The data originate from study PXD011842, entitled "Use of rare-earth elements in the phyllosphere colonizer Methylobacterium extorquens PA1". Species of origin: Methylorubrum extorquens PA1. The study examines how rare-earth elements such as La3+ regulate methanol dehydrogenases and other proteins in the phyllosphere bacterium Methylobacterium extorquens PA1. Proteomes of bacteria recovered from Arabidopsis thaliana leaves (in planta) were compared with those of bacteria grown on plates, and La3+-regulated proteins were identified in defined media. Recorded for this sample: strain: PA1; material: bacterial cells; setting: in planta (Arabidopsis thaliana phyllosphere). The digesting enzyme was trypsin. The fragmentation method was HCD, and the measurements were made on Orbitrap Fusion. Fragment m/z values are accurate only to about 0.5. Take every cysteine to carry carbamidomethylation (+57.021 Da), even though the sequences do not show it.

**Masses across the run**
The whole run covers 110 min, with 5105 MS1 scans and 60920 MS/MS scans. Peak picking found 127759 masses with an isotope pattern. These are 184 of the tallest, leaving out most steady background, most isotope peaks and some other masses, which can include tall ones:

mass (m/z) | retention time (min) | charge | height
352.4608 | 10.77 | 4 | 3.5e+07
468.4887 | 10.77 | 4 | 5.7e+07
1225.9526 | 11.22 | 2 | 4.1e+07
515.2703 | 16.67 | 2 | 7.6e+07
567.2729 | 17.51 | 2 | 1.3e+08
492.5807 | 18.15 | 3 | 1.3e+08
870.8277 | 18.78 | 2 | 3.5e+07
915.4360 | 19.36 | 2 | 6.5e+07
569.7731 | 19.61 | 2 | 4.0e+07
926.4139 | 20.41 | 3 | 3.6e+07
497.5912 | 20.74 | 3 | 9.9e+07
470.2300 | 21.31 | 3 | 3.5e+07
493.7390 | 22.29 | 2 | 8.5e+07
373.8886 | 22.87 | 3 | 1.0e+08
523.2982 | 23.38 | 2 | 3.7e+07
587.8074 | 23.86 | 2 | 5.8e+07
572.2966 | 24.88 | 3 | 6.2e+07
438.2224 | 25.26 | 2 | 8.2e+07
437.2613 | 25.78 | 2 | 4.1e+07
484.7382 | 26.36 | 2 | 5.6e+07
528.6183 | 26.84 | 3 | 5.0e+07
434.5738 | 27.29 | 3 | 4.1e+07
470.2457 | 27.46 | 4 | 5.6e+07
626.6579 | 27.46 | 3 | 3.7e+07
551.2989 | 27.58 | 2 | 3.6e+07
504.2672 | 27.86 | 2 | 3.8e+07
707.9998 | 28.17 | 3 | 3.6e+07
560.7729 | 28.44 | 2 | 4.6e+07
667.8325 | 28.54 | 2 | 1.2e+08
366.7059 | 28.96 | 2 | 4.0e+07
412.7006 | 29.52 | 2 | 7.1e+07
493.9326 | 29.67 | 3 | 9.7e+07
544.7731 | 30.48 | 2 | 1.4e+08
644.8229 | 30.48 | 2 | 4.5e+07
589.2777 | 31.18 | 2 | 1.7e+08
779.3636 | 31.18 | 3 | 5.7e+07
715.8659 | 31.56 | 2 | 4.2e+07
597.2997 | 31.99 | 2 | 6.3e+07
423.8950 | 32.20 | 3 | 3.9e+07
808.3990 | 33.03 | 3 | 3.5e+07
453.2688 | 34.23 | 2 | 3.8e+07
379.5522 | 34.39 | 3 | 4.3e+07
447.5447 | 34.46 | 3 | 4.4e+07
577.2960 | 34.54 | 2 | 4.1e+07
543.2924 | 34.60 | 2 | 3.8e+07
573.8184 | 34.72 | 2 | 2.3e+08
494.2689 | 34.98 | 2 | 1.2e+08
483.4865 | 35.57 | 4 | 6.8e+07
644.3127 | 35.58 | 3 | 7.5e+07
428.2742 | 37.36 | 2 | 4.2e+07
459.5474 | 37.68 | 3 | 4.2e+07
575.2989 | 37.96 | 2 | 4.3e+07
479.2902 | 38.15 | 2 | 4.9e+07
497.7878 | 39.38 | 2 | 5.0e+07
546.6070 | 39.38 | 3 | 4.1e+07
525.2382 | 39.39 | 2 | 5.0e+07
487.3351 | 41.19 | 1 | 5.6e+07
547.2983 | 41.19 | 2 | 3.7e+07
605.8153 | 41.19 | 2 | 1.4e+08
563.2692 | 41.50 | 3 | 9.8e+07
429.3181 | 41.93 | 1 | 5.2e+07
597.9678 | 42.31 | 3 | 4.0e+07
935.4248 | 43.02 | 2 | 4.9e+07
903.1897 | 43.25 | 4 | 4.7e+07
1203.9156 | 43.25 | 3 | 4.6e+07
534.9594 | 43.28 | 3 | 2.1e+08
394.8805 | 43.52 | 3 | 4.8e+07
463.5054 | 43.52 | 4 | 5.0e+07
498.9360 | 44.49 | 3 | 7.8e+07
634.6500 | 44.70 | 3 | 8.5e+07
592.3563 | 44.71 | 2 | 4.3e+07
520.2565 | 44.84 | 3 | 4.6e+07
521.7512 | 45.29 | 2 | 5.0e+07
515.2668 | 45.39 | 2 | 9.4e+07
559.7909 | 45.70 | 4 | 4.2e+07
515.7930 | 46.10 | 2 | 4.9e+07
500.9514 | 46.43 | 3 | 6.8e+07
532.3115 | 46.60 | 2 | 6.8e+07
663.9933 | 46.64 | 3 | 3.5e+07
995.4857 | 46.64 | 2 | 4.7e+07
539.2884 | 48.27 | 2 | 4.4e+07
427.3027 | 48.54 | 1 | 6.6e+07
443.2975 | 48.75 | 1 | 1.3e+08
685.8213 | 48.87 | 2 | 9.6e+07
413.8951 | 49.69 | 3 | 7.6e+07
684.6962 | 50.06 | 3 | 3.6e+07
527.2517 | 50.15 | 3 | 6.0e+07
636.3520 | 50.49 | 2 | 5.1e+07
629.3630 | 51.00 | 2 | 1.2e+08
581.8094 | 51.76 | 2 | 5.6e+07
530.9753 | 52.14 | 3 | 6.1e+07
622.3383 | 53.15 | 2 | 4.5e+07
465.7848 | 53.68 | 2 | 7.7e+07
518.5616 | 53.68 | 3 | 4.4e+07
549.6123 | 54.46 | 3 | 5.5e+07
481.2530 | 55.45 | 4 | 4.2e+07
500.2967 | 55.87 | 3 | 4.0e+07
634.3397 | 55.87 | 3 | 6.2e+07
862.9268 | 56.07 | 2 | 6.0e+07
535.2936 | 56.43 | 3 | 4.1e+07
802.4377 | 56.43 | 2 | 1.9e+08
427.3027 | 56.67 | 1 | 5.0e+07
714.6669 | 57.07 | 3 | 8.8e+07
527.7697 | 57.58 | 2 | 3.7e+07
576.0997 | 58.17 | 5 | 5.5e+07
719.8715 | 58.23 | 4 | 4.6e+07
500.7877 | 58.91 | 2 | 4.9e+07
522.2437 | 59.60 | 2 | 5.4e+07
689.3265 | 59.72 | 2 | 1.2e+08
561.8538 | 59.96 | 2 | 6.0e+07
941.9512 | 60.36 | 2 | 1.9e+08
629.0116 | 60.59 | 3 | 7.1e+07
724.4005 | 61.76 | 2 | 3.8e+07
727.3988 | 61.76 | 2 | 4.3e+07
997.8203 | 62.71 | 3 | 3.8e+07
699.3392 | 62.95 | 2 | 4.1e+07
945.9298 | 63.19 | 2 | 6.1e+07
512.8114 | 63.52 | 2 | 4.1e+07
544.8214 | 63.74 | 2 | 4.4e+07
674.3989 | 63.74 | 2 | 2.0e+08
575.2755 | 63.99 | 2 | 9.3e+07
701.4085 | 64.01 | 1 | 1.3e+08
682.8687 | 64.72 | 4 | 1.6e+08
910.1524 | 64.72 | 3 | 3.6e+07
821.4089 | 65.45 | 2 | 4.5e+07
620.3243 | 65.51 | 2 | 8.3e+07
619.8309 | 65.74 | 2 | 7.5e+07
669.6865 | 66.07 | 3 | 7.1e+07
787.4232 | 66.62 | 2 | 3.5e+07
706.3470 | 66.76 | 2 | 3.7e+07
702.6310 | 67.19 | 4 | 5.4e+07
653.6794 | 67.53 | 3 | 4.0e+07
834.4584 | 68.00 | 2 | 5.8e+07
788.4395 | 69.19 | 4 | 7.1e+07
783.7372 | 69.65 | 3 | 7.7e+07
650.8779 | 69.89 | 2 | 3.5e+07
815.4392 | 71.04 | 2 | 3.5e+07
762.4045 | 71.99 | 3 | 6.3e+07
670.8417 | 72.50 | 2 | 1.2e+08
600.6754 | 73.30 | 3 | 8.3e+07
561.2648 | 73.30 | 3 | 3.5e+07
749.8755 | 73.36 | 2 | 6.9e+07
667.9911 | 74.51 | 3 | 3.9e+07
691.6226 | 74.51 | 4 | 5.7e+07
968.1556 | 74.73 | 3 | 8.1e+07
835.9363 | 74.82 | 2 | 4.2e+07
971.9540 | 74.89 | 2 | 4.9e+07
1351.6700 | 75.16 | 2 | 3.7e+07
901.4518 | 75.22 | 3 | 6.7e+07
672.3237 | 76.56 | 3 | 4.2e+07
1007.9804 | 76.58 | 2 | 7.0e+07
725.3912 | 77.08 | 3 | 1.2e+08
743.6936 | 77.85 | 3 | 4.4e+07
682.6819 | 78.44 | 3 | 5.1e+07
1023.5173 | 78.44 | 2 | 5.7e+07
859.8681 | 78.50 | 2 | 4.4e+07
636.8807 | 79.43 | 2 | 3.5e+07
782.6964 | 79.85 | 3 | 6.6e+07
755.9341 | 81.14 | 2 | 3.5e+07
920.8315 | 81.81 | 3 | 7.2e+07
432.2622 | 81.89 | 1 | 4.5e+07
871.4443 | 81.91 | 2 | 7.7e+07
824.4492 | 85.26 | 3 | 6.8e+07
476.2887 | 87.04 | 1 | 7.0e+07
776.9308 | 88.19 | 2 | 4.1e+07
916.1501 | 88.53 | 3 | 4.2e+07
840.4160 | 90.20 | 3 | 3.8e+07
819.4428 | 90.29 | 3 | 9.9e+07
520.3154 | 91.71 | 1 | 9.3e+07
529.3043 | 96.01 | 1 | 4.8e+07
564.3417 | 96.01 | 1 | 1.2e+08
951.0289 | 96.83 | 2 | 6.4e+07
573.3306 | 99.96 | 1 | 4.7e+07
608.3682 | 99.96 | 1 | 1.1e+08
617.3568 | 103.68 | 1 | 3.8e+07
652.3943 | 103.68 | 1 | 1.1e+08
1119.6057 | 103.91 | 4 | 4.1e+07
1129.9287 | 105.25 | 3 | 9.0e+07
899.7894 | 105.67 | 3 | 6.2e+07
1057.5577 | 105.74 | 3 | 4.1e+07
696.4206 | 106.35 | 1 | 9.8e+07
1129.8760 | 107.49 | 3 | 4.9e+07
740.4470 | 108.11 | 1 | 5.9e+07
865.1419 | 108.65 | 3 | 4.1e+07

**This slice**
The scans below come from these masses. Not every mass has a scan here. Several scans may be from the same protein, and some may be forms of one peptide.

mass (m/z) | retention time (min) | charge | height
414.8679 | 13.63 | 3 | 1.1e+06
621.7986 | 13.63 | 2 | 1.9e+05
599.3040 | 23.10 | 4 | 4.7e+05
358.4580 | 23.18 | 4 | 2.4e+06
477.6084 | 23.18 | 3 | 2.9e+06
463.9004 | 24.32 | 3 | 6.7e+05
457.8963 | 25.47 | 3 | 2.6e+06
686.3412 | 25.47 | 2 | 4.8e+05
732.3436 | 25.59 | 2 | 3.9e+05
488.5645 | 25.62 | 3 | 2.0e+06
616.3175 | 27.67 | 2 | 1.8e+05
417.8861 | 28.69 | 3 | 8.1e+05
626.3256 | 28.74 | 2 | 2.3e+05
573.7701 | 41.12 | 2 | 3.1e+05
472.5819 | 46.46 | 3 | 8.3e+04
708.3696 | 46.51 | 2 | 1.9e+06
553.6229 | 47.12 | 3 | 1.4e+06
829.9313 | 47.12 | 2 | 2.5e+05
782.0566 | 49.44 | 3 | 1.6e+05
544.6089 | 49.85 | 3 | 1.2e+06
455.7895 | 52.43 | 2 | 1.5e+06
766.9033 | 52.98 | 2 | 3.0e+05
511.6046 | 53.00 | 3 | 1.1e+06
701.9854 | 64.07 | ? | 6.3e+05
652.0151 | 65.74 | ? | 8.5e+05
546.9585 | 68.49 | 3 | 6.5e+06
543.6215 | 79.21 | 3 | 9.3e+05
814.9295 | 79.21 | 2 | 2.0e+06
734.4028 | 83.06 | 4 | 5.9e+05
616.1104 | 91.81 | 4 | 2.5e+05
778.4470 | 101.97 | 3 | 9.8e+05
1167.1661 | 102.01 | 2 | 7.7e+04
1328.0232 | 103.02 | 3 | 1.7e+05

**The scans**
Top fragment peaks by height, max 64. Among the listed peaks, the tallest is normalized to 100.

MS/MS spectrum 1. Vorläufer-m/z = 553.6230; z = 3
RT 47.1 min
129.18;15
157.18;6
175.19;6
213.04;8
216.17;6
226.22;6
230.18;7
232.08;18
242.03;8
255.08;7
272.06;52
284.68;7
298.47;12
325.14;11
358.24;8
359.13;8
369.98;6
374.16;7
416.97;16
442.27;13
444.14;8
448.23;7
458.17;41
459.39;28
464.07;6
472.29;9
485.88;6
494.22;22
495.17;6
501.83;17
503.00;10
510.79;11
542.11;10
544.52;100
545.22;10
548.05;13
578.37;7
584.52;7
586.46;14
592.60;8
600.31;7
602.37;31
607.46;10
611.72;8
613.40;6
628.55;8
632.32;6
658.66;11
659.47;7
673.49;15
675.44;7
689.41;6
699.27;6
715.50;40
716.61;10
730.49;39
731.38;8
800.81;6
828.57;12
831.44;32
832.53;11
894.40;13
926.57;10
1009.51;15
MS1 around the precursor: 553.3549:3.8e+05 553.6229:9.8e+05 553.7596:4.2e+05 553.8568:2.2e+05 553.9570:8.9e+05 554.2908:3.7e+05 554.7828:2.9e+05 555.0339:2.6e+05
Ions assigned: 175.19 [y1], 272.06 [y2], 458.17 [y4], 586.46 [y5], 673.49 [y6], 730.49 [y7], 831.44 [y8], 442.27 [b4], 602.37 [b5], 715.50 [b6], 358.24 [b6++], 828.57 [b7], 494.22 [b9++], 157.18 [y1-H2O], 926.57 [y9-H2O], 226.22 [b2-H2O], 325.14 [b3-H2O], 216.17 [a2], 548.05 [precursor-H2O+++], 716.61 [b6 isotope], 731.38 [y7 isotope], 832.53 [y8 isotope]
Plausible peptides: {"DKVVCLLTGSQGEPR": "very high, 99%"}
Protein: Putative hydrolase, metallo-beta-lactamase superfamily (KEC54_06100, A0A1P8QJK5, Methylorubrum extorquens)

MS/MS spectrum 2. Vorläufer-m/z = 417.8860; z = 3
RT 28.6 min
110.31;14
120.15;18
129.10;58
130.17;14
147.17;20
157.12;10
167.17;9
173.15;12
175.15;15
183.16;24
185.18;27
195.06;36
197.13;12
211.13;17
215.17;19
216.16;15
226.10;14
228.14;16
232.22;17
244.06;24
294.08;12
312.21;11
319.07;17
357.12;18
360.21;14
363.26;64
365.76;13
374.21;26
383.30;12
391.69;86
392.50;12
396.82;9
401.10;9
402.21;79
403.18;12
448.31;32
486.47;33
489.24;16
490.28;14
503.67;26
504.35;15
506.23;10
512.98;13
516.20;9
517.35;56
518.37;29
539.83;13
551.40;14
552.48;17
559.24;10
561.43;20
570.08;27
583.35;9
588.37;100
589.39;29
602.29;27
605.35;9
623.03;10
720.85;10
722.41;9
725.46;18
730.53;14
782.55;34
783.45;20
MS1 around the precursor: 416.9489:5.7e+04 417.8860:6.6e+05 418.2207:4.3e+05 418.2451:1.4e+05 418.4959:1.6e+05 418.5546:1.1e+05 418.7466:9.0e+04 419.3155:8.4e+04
Ions assigned: 175.15 [y1], 232.22 [y2], 402.21 [y4], 517.35 [y5], 588.37 [y6], 725.46 [y7], 363.26 [y7++], 782.55 [y8], 391.69 [y8++], 448.31 [y9++], 512.98 [y10++], 570.08 [y11++], 228.14 [b2], 215.17 [y2-NH3], 211.13 [b2-NH3], 403.18 [y4 isotope], 589.39 [y6 isotope], 783.45 [y8 isotope]
Plausible peptides: {"LNELGHAN(deam)GIGR": "very high, 98%"}
Protein: Argininosuccinate synthase (argG, A0A1S1P3R3, Methylorubrum extorquens)

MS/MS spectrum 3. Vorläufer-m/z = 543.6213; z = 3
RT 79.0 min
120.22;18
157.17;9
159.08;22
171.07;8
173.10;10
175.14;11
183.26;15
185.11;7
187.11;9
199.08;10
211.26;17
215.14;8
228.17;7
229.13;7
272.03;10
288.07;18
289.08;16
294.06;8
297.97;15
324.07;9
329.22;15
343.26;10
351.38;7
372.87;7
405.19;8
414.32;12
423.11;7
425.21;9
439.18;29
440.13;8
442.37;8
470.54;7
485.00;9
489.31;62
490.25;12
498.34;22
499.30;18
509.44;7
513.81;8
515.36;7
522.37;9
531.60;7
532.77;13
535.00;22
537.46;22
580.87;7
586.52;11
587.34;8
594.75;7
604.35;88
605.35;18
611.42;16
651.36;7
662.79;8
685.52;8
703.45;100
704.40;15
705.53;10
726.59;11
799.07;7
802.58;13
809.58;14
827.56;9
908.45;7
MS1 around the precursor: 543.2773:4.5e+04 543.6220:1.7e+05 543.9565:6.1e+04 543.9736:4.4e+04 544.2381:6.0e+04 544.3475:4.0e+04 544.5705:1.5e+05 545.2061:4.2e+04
Ions assigned: 175.14 [y1], 489.31 [y4], 604.35 [y5], 703.45 [y6], 802.58 [y7], 159.08 [b2], 498.34 [b5], 611.42 [b6], 827.56 [b8], 414.32 [b8++], 157.17 [y1-H2O], 405.19 [b8-H2O++], 908.45 [b9-H2O], 490.25 [y4 isotope], 605.35 [y5 isotope], 704.40 [y6 isotope]
Plausible peptides: {"TGEPLLDTVVDTVNR": "very high, 99%"}
Protein: Putative hydrolase, metallo-beta-lactamase superfamily (KEC54_06100, A0A1P8QJK5, Methylorubrum extorquens)

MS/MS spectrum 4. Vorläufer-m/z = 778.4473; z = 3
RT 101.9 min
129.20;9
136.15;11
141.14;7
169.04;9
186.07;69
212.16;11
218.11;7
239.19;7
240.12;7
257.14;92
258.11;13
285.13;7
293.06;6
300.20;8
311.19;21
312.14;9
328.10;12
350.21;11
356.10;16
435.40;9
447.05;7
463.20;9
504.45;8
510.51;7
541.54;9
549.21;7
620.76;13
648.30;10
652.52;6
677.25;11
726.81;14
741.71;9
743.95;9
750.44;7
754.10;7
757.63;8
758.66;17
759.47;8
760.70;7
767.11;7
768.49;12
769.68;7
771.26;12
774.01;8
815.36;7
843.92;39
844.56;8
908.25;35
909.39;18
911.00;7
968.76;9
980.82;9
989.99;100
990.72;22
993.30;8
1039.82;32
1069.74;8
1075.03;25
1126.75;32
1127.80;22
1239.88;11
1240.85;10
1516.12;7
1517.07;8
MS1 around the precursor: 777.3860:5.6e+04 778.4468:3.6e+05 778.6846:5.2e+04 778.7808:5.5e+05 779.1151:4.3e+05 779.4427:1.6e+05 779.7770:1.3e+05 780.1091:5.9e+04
Ions assigned: 218.11 [y2], 541.54 [y5], 768.49 [y7], 968.76 [y9], 1069.74 [y10], 1126.75 [y11], 1239.88 [y12], 620.76 [y12++], 1516.12 [y14], 758.66 [y14++], 815.36 [y15++], 843.92 [y16++], 908.25 [y17++], 989.99 [y18++], 1075.03 [y20++], 186.07 [b2], 257.14 [b3], 356.10 [b4], 648.30 [b6], 726.81 [b14++], 980.82 [y18-H2O++], 169.04 [b2-NH3], 239.19 [b3-H2O], 240.12 [b3-NH3], 129.20 [y1-H2O or b3++], 677.25 [y13++ or a7], 136.15 [Y immonium], 769.68 [y7 isotope], 1127.80 [y11 isotope], 1240.85 [y12 isotope], 1517.07 [y14 isotope]
Plausible peptides: {"ANAVYEGIYLLGTSIARPLIAK": "very high, 99%"}
Protein: Argininosuccinate synthase (argG, A0A1S1P3R3, Methylorubrum extorquens)

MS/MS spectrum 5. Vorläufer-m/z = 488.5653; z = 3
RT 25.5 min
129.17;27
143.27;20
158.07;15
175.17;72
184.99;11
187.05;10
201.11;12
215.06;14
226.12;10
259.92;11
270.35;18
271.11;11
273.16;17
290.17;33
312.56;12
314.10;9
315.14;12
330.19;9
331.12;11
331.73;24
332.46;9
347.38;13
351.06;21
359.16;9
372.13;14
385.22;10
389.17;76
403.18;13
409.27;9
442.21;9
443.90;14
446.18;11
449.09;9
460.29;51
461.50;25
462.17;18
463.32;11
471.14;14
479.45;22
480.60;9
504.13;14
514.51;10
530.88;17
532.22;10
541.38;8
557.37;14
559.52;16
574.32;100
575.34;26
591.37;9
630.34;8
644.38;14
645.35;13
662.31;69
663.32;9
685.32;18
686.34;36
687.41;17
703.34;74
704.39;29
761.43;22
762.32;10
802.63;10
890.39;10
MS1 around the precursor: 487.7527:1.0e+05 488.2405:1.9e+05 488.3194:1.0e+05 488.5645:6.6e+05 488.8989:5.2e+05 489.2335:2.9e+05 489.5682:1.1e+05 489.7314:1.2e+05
Ions assigned: 175.17 [y1], 290.17 [y2], 389.17 [y3], 460.29 [y4], 574.32 [y5], 703.34 [y6], 462.17 [b4], 662.31 [b6], 331.73 [b6++], 761.43 [b7], 890.39 [b8], 446.18 [b8++], 158.07 [y1-NH3], 273.16 [y2-NH3], 686.34 [y6-NH3], 575.34 [y5 isotope], 663.32 [b6 isotope], 687.41 [y6-NH3 isotope], 704.39 [y6 isotope], 762.32 [b7 isotope]
Plausible peptides: {"MKDSEAVENAVDR": "very high, 99%"}
Protein: Putative hydrolase, metallo-beta-lactamase superfamily (KEC54_06100, A0A1P8QJK5, Methylorubrum extorquens)

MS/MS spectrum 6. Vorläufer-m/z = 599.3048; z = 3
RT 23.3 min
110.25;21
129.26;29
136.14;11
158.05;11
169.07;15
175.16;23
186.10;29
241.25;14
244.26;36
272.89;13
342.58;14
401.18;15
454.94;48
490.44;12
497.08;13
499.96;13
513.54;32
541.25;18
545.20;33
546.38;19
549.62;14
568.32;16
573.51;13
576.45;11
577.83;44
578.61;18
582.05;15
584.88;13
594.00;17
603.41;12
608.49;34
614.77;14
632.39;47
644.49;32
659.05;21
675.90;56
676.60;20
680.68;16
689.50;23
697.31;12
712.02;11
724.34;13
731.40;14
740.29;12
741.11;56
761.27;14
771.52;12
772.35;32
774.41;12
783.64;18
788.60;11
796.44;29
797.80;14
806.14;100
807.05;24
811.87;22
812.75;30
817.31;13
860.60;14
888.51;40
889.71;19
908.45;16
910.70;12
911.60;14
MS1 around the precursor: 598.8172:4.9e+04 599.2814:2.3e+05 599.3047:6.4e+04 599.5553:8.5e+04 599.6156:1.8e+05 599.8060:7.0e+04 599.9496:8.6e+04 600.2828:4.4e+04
Ions assigned: none made
Plausible peptides: no reliable match

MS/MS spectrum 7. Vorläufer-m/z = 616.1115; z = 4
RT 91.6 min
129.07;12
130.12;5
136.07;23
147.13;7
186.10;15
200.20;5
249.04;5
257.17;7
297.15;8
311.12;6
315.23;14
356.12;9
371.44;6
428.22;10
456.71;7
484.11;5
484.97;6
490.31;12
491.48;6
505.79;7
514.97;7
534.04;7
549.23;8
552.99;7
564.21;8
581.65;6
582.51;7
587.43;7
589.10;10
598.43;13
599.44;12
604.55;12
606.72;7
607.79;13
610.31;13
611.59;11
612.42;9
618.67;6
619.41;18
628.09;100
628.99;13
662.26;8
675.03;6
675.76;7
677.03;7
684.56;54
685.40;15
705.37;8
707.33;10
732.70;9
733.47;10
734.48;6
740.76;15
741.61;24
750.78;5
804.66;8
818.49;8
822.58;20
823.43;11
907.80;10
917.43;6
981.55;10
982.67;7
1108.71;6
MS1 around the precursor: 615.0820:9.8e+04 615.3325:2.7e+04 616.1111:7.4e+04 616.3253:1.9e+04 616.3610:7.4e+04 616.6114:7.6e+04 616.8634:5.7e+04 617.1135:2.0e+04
Compared with scan 4, this peptide measures about 128.10 Da heavier. Shared peaks include scan 4's b2 and b4. Moved by the same mass, divided by the ion's charge: that scan's y12++ to 684.56 (y13++ here), y14++ to 822.58 (y15++ here), y16++ to 907.80 (y17++ here).
Ions assigned: 147.13 [y1], 628.09 [y12++], 684.56 [y13++], 822.58 [y15++], 907.80 [y17++], 186.10 [b2], 356.12 [b4], 705.37 [b7], 818.49 [b8], 981.55 [b9], 604.55 [b11++], 129.07 [y1-H2O or b3++], 611.59 [precursor-H2O++++], 136.07 [Y immonium], 982.67 [b9 isotope]
Plausible peptides: {"ANAVYEGIYLLGTSIARPLIAKK": "very high, 99%"}
Protein: Argininosuccinate synthase (argG, A0A1S1P3R3, Methylorubrum extorquens)

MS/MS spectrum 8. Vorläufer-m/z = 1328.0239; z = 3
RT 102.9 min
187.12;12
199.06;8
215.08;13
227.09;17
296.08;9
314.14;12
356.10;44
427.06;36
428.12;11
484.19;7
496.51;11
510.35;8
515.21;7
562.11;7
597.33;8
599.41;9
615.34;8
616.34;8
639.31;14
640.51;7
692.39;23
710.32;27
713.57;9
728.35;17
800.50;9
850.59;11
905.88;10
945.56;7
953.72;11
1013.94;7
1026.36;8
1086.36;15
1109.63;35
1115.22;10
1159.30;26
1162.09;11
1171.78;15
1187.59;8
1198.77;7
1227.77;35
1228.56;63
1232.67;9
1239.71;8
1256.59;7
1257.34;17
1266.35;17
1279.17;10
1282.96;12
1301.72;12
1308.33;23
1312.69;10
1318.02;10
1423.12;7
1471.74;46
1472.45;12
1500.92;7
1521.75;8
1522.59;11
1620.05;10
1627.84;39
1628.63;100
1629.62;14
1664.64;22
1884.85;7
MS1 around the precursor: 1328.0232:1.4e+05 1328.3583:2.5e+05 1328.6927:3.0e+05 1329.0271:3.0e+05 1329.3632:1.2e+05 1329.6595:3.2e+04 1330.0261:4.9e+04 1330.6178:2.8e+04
Ions assigned: 713.57 [y7], 800.50 [y8], 1159.30 [y23++], 1266.35 [y25++], 1423.12 [y28++], 1471.74 [y29++], 1521.75 [y30++], 1627.84 [y32++], 1109.63 [y33+++], 1227.77 [y36+++], 1884.85 [y37++], 215.08 [b2], 728.35 [b7], 1239.71 [b12], 314.14 [y3-NH3], 599.41 [y6-NH3], 510.35 [b5-H2O], 639.31 [b6-H2O], 710.32 [b7-H2O], 187.12 [a2], 640.51 [b6-H2O isotope]
Plausible peptides: {"TLSPEEAPDTPTIVTIGFERGDAVSIDGEALSPATLLAK": "high, 90%"}
Protein: Argininosuccinate synthase (argG, A0A1S1P3R3, Methylorubrum extorquens)

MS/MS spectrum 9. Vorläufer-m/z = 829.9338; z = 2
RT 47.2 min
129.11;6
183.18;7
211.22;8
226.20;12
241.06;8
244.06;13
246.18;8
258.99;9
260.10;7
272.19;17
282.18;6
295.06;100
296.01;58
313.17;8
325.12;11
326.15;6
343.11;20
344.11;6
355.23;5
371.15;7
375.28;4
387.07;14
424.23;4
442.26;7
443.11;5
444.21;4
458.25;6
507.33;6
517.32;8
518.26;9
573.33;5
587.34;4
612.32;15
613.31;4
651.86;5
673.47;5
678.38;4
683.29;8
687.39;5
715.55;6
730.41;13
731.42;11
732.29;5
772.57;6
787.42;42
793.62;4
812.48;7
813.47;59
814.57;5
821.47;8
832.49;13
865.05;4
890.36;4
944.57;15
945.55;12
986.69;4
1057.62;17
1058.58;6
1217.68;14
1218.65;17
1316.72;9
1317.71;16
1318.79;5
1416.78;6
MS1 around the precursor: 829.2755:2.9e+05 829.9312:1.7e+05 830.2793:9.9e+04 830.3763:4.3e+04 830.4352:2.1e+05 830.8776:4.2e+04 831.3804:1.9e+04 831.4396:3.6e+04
The same neutral mass as scan 1, in a different charge state and at about the same time. The peaks in common include scan 1's b4, b6, y2, y4, y6 and y7.
Ions assigned: 272.19 [y2], 458.25 [y4], 673.47 [y6], 730.41 [y7], 944.57 [y9], 1057.62 [y10], 1217.68 [y11], 1316.72 [y12], 772.57 [y14++], 244.06 [b2], 343.11 [b3], 442.26 [b4], 715.55 [b6], 986.69 [b9], 813.47 [y8-H2O], 226.20 [b2-H2O], 325.12 [b3-H2O], 424.23 [b4-H2O], 687.39 [a6], 814.57 [y8-H2O isotope], 1058.58 [y10 isotope]
Plausible peptides: {"DKVVCLLTGSQGEPR": "very high, 99%"}
Protein: Putative hydrolase, metallo-beta-lactamase superfamily (KEC54_06100, A0A1P8QJK5, Methylorubrum extorquens)

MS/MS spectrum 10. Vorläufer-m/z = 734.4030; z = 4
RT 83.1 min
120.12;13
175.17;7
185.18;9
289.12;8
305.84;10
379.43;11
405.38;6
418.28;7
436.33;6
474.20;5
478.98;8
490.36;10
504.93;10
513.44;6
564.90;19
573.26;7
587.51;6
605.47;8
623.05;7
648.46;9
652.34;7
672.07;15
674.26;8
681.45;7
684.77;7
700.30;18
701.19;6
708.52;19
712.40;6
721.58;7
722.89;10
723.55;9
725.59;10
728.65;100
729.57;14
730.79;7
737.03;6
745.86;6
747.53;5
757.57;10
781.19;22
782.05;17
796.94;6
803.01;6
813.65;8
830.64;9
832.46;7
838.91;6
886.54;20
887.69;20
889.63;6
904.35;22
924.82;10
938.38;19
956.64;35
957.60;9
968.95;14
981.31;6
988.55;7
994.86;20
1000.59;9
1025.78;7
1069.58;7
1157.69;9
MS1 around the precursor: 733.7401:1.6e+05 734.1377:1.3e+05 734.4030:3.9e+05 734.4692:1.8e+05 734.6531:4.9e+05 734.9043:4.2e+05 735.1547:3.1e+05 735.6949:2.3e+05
Ions assigned: 175.17 [y1], 956.64 [y9], 478.98 [y9++], 1069.58 [y10], 781.19 [y15++], 830.64 [y16++], 904.35 [y17++], 968.95 [y18++], 513.44 [b5], 305.84 [b6++], 757.57 [b7], 379.43 [b7++], 886.54 [b8], 564.90 [b10++], 723.55 [y14-H2O++], 924.82 [b17-H2O++], 120.12 [F immonium], 957.60 [y9 isotope]
Plausible peptides: {"RVTVGPFEIEFVPVAHSIPESNAVAIR": "very high, 99%"}
Protein: Putative hydrolase, metallo-beta-lactamase superfamily (KEC54_06100, A0A1P8QJK5, Methylorubrum extorquens)

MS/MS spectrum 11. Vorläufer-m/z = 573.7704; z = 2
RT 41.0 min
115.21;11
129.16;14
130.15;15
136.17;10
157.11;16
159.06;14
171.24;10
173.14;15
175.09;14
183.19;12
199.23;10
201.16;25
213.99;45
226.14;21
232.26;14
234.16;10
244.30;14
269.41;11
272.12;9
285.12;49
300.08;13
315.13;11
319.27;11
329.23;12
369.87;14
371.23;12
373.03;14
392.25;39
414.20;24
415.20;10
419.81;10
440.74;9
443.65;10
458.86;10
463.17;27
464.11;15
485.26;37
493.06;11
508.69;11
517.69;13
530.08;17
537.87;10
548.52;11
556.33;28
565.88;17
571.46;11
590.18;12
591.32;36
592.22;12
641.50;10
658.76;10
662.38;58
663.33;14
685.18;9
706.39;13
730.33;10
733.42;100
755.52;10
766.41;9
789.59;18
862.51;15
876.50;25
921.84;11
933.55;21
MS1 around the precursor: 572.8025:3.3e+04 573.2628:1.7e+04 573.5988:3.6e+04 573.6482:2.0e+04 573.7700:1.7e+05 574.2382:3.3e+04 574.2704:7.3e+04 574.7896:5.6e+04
Ions assigned: 175.09 [y1], 232.26 [y2], 392.25 [y3], 463.17 [y4], 591.32 [y5], 662.38 [y6], 733.42 [y7], 862.51 [y8], 933.55 [y9], 115.21 [b1], 285.12 [b3], 414.20 [b4], 485.26 [b5], 556.33 [b6], 755.52 [b8], 157.11 [y1-H2O], 592.22 [y5 isotope], 663.33 [y6 isotope]
Plausible peptides: {"(carb)-AVAEAAQACGR": "high, 90%"}
Protein: Putative hydrolase, metallo-beta-lactamase superfamily (KEC54_06100, A0A1P8QJK5, Methylorubrum extorquens)

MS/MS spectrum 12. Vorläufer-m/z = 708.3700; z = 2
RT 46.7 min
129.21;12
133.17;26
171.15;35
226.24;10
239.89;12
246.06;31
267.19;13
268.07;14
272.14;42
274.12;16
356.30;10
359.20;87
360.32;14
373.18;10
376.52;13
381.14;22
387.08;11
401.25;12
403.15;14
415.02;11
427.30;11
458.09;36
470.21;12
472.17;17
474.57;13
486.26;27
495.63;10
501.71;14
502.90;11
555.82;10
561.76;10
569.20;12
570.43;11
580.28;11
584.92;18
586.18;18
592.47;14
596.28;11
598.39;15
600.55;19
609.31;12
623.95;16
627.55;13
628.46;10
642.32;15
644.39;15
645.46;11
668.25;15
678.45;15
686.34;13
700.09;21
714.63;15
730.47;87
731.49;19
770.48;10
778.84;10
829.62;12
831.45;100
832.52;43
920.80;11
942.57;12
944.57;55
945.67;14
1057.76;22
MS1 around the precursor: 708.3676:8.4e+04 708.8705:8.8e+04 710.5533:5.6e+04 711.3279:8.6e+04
Against scan 1, this peptide measures about 243.12 Da lighter. The peaks in common include scan 1's y2, y4, y5, y7 and y8. Moved by the same mass: that scan's b5 to 359.20 (b3 here), b6 to 472.17 (b4 here).
Ions assigned: 272.14 [y2], 401.25 [y3], 458.09 [y4], 586.18 [y5], 730.47 [y7], 831.45 [y8], 944.57 [y9], 1057.76 [y10], 609.31 [y11++], 359.20 [b3], 472.17 [b4], 686.34 [b6], 569.20 [y5-NH3], 171.15 [a2], 360.32 [b3 isotope], 731.49 [y7 isotope], 832.52 [y8 isotope], 945.67 [y9 isotope]
Plausible peptides: {"VVCLLTGSQGEPR": "very high, 99%"}
Protein: Putative hydrolase, metallo-beta-lactamase superfamily (KEC54_06100, A0A1P8QJK5, Methylorubrum extorquens)

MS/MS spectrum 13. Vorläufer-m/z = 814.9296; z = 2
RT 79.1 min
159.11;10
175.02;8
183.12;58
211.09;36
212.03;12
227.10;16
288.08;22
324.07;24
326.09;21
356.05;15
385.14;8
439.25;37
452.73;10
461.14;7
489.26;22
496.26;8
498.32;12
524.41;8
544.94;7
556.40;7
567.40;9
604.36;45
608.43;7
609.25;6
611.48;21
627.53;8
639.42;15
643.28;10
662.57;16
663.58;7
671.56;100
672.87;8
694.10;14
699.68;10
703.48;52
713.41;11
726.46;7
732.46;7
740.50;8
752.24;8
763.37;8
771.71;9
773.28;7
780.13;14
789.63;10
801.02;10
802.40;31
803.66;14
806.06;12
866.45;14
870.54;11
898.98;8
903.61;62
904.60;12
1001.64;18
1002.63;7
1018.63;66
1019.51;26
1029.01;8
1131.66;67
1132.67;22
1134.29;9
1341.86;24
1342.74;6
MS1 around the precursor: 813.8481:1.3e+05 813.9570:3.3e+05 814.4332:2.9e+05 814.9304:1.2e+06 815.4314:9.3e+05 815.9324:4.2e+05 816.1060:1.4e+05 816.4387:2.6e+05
The same neutral mass as scan 3, at another charge and at about the same time. Shared peaks include that scan's b2, b5, b6, y4, y5, y6 and y7.
Ions assigned: 489.26 [y4], 604.36 [y5], 703.48 [y6], 802.40 [y7], 903.61 [y8], 1018.63 [y9], 1131.66 [y10], 1341.86 [y12], 671.56 [y12++], 159.11 [b2], 288.08 [b3], 385.14 [b4], 498.32 [b5], 611.48 [b6], 726.46 [b7], 1001.64 [y9-NH3], 662.57 [y12-H2O++], 806.06 [precursor-H2O++], 904.60 [y8 isotope], 1002.63 [y9-NH3 isotope], 1019.51 [y9 isotope], 1132.67 [y10 isotope], 1342.74 [y12 isotope]
Plausible peptides: {"TGEPLLDTVVDTVNR": "very high, 99%"}
Protein: Putative hydrolase, metallo-beta-lactamase superfamily (KEC54_06100, A0A1P8QJK5, Methylorubrum extorquens)

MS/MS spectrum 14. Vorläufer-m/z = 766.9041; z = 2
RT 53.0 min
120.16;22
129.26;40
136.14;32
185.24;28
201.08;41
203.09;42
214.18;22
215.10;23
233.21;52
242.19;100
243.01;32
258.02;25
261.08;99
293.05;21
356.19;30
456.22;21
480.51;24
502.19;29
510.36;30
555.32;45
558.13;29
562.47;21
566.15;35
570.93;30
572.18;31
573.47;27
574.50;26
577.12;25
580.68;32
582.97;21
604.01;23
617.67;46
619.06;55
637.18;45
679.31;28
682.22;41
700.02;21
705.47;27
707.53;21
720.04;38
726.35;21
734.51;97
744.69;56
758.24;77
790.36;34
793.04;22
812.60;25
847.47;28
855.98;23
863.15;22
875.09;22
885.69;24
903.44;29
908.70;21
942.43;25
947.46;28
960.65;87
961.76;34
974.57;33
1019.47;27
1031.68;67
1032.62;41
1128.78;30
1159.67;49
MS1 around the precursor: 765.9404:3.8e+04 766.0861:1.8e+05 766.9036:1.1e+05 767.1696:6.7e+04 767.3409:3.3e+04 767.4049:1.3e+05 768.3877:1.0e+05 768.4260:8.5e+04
Ions assigned: 734.51 [y6], 847.47 [y7], 960.65 [y8], 1031.68 [y9], 1159.67 [y10], 580.68 [y10++], 637.18 [y11++], 261.08 [b2], 502.19 [b4], 573.47 [b5], 129.26 [y1-H2O], 356.19 [b3-H2O], 555.32 [b5-H2O], 233.21 [a2], 758.24 [precursor-H2O++], 961.76 [y8 isotope], 1032.62 [y9 isotope]
Plausible peptides: {"EMLQALIDKSQEK": "very high, 99%"}
Protein: Argininosuccinate synthase (argG, A0A1S1P3R3, Methylorubrum extorquens)

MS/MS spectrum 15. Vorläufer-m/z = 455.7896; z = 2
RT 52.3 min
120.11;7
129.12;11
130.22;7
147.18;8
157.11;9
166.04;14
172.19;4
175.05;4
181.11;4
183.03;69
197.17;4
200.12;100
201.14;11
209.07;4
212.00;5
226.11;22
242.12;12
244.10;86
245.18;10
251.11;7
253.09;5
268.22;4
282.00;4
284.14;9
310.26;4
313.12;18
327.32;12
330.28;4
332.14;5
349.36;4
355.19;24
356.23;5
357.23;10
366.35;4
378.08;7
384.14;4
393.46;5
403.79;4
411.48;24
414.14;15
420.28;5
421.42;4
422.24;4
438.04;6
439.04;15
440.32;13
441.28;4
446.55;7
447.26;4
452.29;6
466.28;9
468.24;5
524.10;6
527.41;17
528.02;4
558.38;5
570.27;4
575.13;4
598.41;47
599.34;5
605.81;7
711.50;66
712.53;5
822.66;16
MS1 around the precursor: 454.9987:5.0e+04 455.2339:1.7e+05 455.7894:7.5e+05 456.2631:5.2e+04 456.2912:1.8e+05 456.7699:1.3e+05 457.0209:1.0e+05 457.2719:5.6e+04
Ions assigned: 147.18 [y1], 244.10 [y2], 357.23 [y3], 414.14 [y4], 527.41 [y5], 598.41 [y6], 711.50 [y7], 420.28 [y8++], 200.12 [b2], 313.12 [b3], 129.12 [y1-H2O], 226.11 [y2-H2O], 183.03 [b2-NH3], 172.19 [a2], 599.34 [y6 isotope], 712.53 [y7 isotope]
Plausible peptides: {"AQLAIGLPK": "very high, 99%"}
Protein: Triosephosphate isomerase (tpiA, A0A1S1P1P8, Methylorubrum extorquens)

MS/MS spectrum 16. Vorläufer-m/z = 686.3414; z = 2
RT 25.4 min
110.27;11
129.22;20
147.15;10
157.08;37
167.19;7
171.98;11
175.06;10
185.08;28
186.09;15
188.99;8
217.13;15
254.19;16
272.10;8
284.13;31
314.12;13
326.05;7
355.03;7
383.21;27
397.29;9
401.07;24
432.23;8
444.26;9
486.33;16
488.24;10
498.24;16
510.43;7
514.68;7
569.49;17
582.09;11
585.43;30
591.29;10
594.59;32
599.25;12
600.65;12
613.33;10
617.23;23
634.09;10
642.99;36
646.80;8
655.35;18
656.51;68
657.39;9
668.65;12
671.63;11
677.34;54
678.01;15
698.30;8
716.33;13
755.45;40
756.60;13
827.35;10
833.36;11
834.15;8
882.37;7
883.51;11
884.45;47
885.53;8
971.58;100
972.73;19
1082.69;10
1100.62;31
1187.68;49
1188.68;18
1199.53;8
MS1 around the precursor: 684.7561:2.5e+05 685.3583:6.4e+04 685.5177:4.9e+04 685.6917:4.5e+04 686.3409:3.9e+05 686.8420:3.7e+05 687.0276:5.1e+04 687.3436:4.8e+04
Ions assigned: 147.15 [y1], 284.13 [y2], 397.29 [y3], 498.24 [y4], 569.49 [y5], 656.51 [y6], 755.45 [y7], 884.45 [y8], 971.58 [y9], 486.33 [y9++], 1100.62 [y10], 1187.68 [y11], 594.59 [y11++], 642.99 [y12++], 185.08 [b2], 272.10 [b3], 401.07 [b4], 488.24 [b5], 617.23 [b6], 716.33 [b7], 129.22 [y1-H2O], 167.19 [b2-H2O], 254.19 [b3-H2O], 383.21 [b4-H2O], 599.25 [b6-H2O], 698.30 [b7-H2O], 157.08 [a2], 677.34 [precursor-H2O++], 110.27 [H immonium], 657.39 [y6 isotope], 756.60 [y7 isotope], 885.53 [y8 isotope], 972.73 [y9 isotope], 1188.68 [y11 isotope]
Plausible peptides: {"SPSESEVSATLHK": "very high, 99%"}
Protein: Putative hydrolase, metallo-beta-lactamase superfamily (KEC54_06100, A0A1P8QJK5, Methylorubrum extorquens)

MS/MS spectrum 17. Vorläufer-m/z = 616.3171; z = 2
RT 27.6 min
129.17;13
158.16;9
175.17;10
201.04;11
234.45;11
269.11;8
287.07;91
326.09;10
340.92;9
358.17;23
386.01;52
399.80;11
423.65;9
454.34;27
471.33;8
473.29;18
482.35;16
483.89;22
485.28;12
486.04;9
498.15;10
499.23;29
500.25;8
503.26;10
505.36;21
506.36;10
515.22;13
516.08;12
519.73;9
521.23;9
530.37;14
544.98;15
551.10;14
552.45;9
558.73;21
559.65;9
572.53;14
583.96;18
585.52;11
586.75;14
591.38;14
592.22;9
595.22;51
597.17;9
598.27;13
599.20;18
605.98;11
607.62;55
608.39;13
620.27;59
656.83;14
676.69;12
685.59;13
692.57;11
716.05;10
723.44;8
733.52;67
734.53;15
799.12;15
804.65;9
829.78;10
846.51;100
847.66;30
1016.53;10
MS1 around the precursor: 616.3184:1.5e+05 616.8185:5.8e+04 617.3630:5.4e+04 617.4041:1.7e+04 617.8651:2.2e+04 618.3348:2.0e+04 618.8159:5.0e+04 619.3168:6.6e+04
Ions assigned: 175.17 [y1], 505.36 [y4], 620.27 [y5], 733.52 [y6], 846.51 [y7], 473.29 [y8++], 530.37 [y9++], 287.07 [b3], 386.01 [b4], 499.23 [b5], 158.16 [y1-NH3], 269.11 [b3-H2O], 595.22 [b6-NH3], 607.62 [precursor-H2O++], 500.25 [b5 isotope], 506.36 [y4 isotope], 734.53 [y6 isotope], 847.66 [y7 isotope]
Plausible peptides: {"DGNVLIDSKDR": "very high, 99%"}
Protein: Putative hydrolase, metallo-beta-lactamase superfamily (KEC54_06100, A0A1P8QJK5, Methylorubrum extorquens)

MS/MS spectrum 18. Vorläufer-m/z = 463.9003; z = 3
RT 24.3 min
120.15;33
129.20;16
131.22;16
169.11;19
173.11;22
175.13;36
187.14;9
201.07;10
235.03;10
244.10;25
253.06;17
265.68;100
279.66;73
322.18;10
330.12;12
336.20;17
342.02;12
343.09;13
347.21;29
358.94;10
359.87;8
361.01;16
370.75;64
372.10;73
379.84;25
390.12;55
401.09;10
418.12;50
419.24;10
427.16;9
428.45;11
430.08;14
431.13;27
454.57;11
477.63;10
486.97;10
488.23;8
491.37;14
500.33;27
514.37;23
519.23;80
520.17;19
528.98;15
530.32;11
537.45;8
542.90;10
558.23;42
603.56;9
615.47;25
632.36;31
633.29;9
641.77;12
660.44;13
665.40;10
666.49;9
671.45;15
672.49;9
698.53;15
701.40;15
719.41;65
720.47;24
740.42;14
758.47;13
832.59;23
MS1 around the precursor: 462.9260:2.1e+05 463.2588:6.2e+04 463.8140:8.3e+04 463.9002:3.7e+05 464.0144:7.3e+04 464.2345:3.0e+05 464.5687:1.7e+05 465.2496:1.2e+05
Ions assigned: 175.13 [y1], 347.21 [y3], 418.12 [y4], 519.23 [y5], 632.36 [y6], 719.41 [y7], 253.06 [b2], 390.12 [b3], 244.10 [b4++], 558.23 [b5], 279.66 [b5++], 336.20 [b6++], 379.84 [b7++], 486.97 [b9++], 330.12 [y3-NH3], 372.10 [b3-H2O], 370.75 [b7-H2O++], 419.24 [y4 isotope], 520.17 [y5 isotope], 633.29 [y6 isotope], 720.47 [y7 isotope]
Plausible peptides: {"HDHPAISLTAGDR": "very high, 99%"}
Protein: Putative hydrolase, metallo-beta-lactamase superfamily (KEC54_06100, A0A1P8QJK5, Methylorubrum extorquens)

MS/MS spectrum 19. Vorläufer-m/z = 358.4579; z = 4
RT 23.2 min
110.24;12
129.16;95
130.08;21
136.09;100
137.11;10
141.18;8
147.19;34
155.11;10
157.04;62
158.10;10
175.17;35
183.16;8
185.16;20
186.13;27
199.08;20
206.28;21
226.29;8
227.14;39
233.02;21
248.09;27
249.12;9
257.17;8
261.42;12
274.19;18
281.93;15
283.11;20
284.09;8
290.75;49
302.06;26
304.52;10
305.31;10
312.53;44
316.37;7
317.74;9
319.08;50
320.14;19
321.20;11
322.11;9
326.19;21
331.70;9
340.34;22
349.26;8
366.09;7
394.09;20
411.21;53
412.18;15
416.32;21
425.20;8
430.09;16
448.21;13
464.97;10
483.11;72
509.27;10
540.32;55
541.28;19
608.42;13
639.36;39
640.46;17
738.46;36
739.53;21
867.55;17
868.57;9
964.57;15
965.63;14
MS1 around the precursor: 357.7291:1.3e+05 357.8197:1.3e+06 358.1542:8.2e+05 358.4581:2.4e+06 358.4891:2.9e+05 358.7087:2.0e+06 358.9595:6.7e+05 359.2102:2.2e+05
Ions assigned: 175.17 [y1], 274.19 [y2], 411.21 [y3], 206.28 [y3++], 540.32 [y4], 639.36 [y5], 738.46 [y6], 867.55 [y7], 964.57 [y8], 483.11 [y8++], 185.16 [b2], 257.17 [y2-NH3], 316.37 [y8-H2O+++], 157.04 [y1-H2O or a2], 110.24 [H immonium], 412.18 [y3 isotope], 541.28 [y4 isotope], 640.46 [y5 isotope], 739.53 [y6 isotope], 868.57 [y7 isotope]
Plausible peptides: {"LAPGKPEVVEHVR": "very high, 99%"}
Protein: Putative hydrolase, metallo-beta-lactamase superfamily (KEC54_06100, A0A1P8QJK5, Methylorubrum extorquens)

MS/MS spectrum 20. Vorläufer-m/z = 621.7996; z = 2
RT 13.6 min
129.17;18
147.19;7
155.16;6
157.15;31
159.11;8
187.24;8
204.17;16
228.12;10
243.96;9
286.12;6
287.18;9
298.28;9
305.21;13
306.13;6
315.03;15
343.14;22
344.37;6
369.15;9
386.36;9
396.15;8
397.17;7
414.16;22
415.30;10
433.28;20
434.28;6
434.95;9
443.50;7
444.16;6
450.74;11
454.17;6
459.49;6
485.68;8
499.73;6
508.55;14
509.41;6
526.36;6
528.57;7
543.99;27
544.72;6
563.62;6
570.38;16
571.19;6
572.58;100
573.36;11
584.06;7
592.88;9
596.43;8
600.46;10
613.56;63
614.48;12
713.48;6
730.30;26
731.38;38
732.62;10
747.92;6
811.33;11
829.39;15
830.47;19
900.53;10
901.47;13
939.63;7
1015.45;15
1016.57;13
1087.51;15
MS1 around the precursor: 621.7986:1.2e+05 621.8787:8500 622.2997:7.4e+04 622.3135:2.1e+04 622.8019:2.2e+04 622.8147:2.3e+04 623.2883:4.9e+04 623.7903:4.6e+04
Ions assigned: 147.19 [y1], 204.17 [y2], 305.21 [y3], 433.28 [y5], 570.38 [y6], 730.30 [y7], 829.39 [y8], 900.53 [y9], 450.74 [y9++], 1015.45 [y10], 508.55 [y10++], 543.99 [y11++], 572.58 [y12++], 157.15 [b2], 228.12 [b3], 343.14 [b4], 414.16 [b5], 287.18 [y3-H2O], 396.15 [b5-H2O], 129.17 [a2 or y1-H2O], 434.28 [y5 isotope], 571.19 [y6 isotope]
Plausible peptides: {"VGADAVCHGATGK": "very high, 99%"}
Protein: Argininosuccinate synthase (argG, A0A1S1P3R3, Methylorubrum extorquens)

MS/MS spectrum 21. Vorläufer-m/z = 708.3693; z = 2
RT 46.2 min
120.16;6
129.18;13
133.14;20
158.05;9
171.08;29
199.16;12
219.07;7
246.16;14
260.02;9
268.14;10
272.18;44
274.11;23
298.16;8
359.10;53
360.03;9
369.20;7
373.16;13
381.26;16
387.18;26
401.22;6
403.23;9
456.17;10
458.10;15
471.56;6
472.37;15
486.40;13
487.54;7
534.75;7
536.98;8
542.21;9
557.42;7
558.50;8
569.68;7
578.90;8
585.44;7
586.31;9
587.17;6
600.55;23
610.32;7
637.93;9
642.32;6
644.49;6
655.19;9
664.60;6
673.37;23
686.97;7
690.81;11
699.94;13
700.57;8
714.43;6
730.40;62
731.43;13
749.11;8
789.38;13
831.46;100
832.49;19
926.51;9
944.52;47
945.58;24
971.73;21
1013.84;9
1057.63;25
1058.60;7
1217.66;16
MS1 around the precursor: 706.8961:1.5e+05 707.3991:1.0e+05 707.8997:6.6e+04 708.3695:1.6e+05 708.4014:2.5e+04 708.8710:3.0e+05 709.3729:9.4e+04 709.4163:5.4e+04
The same precursor as scan 12 and at about the same time. Recurring here: that scan's b4, y2, y3, y5, y7, y8, y9 and y10.
Ions assigned: 272.18 [y2], 401.22 [y3], 586.31 [y5], 673.37 [y6], 730.40 [y7], 831.46 [y8], 944.52 [y9], 1057.63 [y10], 1217.66 [y11], 199.16 [b2], 359.10 [b3], 472.37 [b4], 585.44 [b5], 158.05 [y1-NH3], 926.51 [y9-H2O], 557.42 [a5], 360.03 [b3 isotope], 731.43 [y7 isotope], 832.49 [y8 isotope], 945.58 [y9 isotope], 1058.60 [y10 isotope]
Plausible peptides: {"VVCLLTGSQGEPR": "very high, 99%"}
Protein: Putative hydrolase, metallo-beta-lactamase superfamily (KEC54_06100, A0A1P8QJK5, Methylorubrum extorquens)

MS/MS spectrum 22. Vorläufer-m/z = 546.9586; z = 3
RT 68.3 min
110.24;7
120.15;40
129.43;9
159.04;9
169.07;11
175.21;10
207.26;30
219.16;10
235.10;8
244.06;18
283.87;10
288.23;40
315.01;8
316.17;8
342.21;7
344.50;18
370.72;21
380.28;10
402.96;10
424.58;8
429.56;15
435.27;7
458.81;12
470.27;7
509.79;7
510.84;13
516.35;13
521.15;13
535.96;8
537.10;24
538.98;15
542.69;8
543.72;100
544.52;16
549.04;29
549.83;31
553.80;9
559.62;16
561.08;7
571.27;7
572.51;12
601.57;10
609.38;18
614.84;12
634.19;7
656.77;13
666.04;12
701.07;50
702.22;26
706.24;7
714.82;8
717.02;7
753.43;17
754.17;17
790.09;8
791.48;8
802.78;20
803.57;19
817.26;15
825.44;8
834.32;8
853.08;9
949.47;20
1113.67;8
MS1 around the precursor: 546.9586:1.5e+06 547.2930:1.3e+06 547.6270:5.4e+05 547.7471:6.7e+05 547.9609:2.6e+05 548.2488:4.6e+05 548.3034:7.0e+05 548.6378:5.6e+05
Ions assigned: none made
Plausible peptides: no confident match

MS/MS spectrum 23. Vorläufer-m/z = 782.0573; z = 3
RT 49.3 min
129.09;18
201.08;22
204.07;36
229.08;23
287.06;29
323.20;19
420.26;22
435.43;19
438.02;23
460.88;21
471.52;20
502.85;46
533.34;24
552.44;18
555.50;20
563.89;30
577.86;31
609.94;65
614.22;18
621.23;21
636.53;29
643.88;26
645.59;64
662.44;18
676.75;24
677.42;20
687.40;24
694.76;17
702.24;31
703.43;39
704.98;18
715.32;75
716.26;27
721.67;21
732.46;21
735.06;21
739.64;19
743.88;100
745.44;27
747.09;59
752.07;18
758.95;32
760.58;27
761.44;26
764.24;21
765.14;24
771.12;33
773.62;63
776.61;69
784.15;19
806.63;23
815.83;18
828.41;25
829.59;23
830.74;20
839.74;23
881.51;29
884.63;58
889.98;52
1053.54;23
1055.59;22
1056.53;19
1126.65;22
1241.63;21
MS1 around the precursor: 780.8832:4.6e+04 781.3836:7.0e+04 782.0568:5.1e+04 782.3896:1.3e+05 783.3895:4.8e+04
Ions assigned: 204.07 [y2], 420.26 [y4], 715.32 [y7], 828.41 [y8], 1055.59 [y10], 1126.65 [y11], 563.89 [y11++], 1241.63 [y12], 621.23 [y12++], 743.88 [y21+++], 229.08 [b4++], 502.85 [b9++], 552.44 [b10++], 609.94 [b11++], 645.59 [b12++], 702.24 [b13++], 758.95 [b14++], 815.83 [b15++], 129.09 [y1-H2O], 716.26 [y7 isotope]
Plausible peptides: {"DKRGESPFSVDANLLHASSEGK": "very high, 99%"}
Protein: Argininosuccinate synthase (argG, A0A1S1P3R3, Methylorubrum extorquens)

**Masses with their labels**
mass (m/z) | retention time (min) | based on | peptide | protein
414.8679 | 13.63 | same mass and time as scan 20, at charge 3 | VGADAVCHGATGK | argG
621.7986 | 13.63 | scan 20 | VGADAVCHGATGK | argG
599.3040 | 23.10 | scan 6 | unknown | -
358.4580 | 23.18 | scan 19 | LAPGKPEVVEHVR | Putative hydrolase, metallo-beta-lactamase superfamily (A0A1P8QJK5)
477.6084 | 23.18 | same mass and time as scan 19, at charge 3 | LAPGKPEVVEHVR | Putative hydrolase, metallo-beta-lactamase superfamily (A0A1P8QJK5)
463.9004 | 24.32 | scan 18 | HDHPAISLTAGDR | Putative hydrolase, metallo-beta-lactamase superfamily (A0A1P8QJK5)
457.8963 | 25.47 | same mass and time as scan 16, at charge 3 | SPSESEVSATLHK | Putative hydrolase, metallo-beta-lactamase superfamily (A0A1P8QJK5)
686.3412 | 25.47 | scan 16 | SPSESEVSATLHK | Putative hydrolase, metallo-beta-lactamase superfamily (A0A1P8QJK5)
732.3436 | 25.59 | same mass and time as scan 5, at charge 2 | MKDSEAVENAVDR | Putative hydrolase, metallo-beta-lactamase superfamily (A0A1P8QJK5)
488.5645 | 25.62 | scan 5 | MKDSEAVENAVDR | Putative hydrolase, metallo-beta-lactamase superfamily (A0A1P8QJK5)
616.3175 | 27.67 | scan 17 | DGNVLIDSKDR | Putative hydrolase, metallo-beta-lactamase superfamily (A0A1P8QJK5)
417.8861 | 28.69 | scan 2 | LNELGHAN(deam)GIGR | argG
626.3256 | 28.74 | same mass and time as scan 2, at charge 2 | LNELGHAN(deam)GIGR | argG
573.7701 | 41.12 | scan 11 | (carb)-AVAEAAQACGR | Putative hydrolase, metallo-beta-lactamase superfamily (A0A1P8QJK5)
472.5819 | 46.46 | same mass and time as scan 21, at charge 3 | VVCLLTGSQGEPR | Putative hydrolase, metallo-beta-lactamase superfamily (A0A1P8QJK5)
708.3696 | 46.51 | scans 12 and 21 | VVCLLTGSQGEPR | Putative hydrolase, metallo-beta-lactamase superfamily (A0A1P8QJK5)
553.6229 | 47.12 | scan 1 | DKVVCLLTGSQGEPR | Putative hydrolase, metallo-beta-lactamase superfamily (A0A1P8QJK5)
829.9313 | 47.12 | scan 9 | DKVVCLLTGSQGEPR | Putative hydrolase, metallo-beta-lactamase superfamily (A0A1P8QJK5)
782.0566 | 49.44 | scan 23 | DKRGESPFSVDANLLHASSEGK | argG
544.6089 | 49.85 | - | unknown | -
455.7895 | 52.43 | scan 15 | AQLAIGLPK | tpiA
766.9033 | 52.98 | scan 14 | EMLQALIDKSQEK | argG
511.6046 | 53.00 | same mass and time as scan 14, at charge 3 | EMLQALIDKSQEK | argG
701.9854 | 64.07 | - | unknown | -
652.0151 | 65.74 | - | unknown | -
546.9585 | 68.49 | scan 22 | unknown | -
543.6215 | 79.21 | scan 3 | TGEPLLDTVVDTVNR | Putative hydrolase, metallo-beta-lactamase superfamily (A0A1P8QJK5)
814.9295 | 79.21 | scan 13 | TGEPLLDTVVDTVNR | Putative hydrolase, metallo-beta-lactamase superfamily (A0A1P8QJK5)
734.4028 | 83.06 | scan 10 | RVTVGPFEIEFVPVAHSIPESNAVAIR | Putative hydrolase, metallo-beta-lactamase superfamily (A0A1P8QJK5)
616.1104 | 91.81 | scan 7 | ANAVYEGIYLLGTSIARPLIAKK | argG
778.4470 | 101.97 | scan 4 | ANAVYEGIYLLGTSIARPLIAK | argG
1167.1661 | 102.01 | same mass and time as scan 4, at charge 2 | ANAVYEGIYLLGTSIARPLIAK | argG
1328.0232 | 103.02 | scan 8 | TLSPEEAPDTPTIVTIGFERGDAVSIDGEALSPATLLAK | argG

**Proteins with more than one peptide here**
- Scans 1, 3, 5, 9, 10, 11, 12, 13, 16, 17, 18, 19 and 21: 10 peptides of Putative hydrolase, metallo-beta-lactamase superfamily (KEC54_06100, A0A1P8QJK5, Methylorubrum extorquens). These scans cover residues 131-157, 210-222, 245-255, 295-309, 318-330, 426-438, 445-455, 498-512 and 522-534 of its 557 residues.
- Scans 2, 4, 7, 8, 14, 20 and 23: 7 peptides of Argininosuccinate synthase (argG, A0A1S1P3R3, Methylorubrum extorquens). These scans cover residues 88-110, 118-130, 179-200, 217-267 and 334-346 of its 413 residues.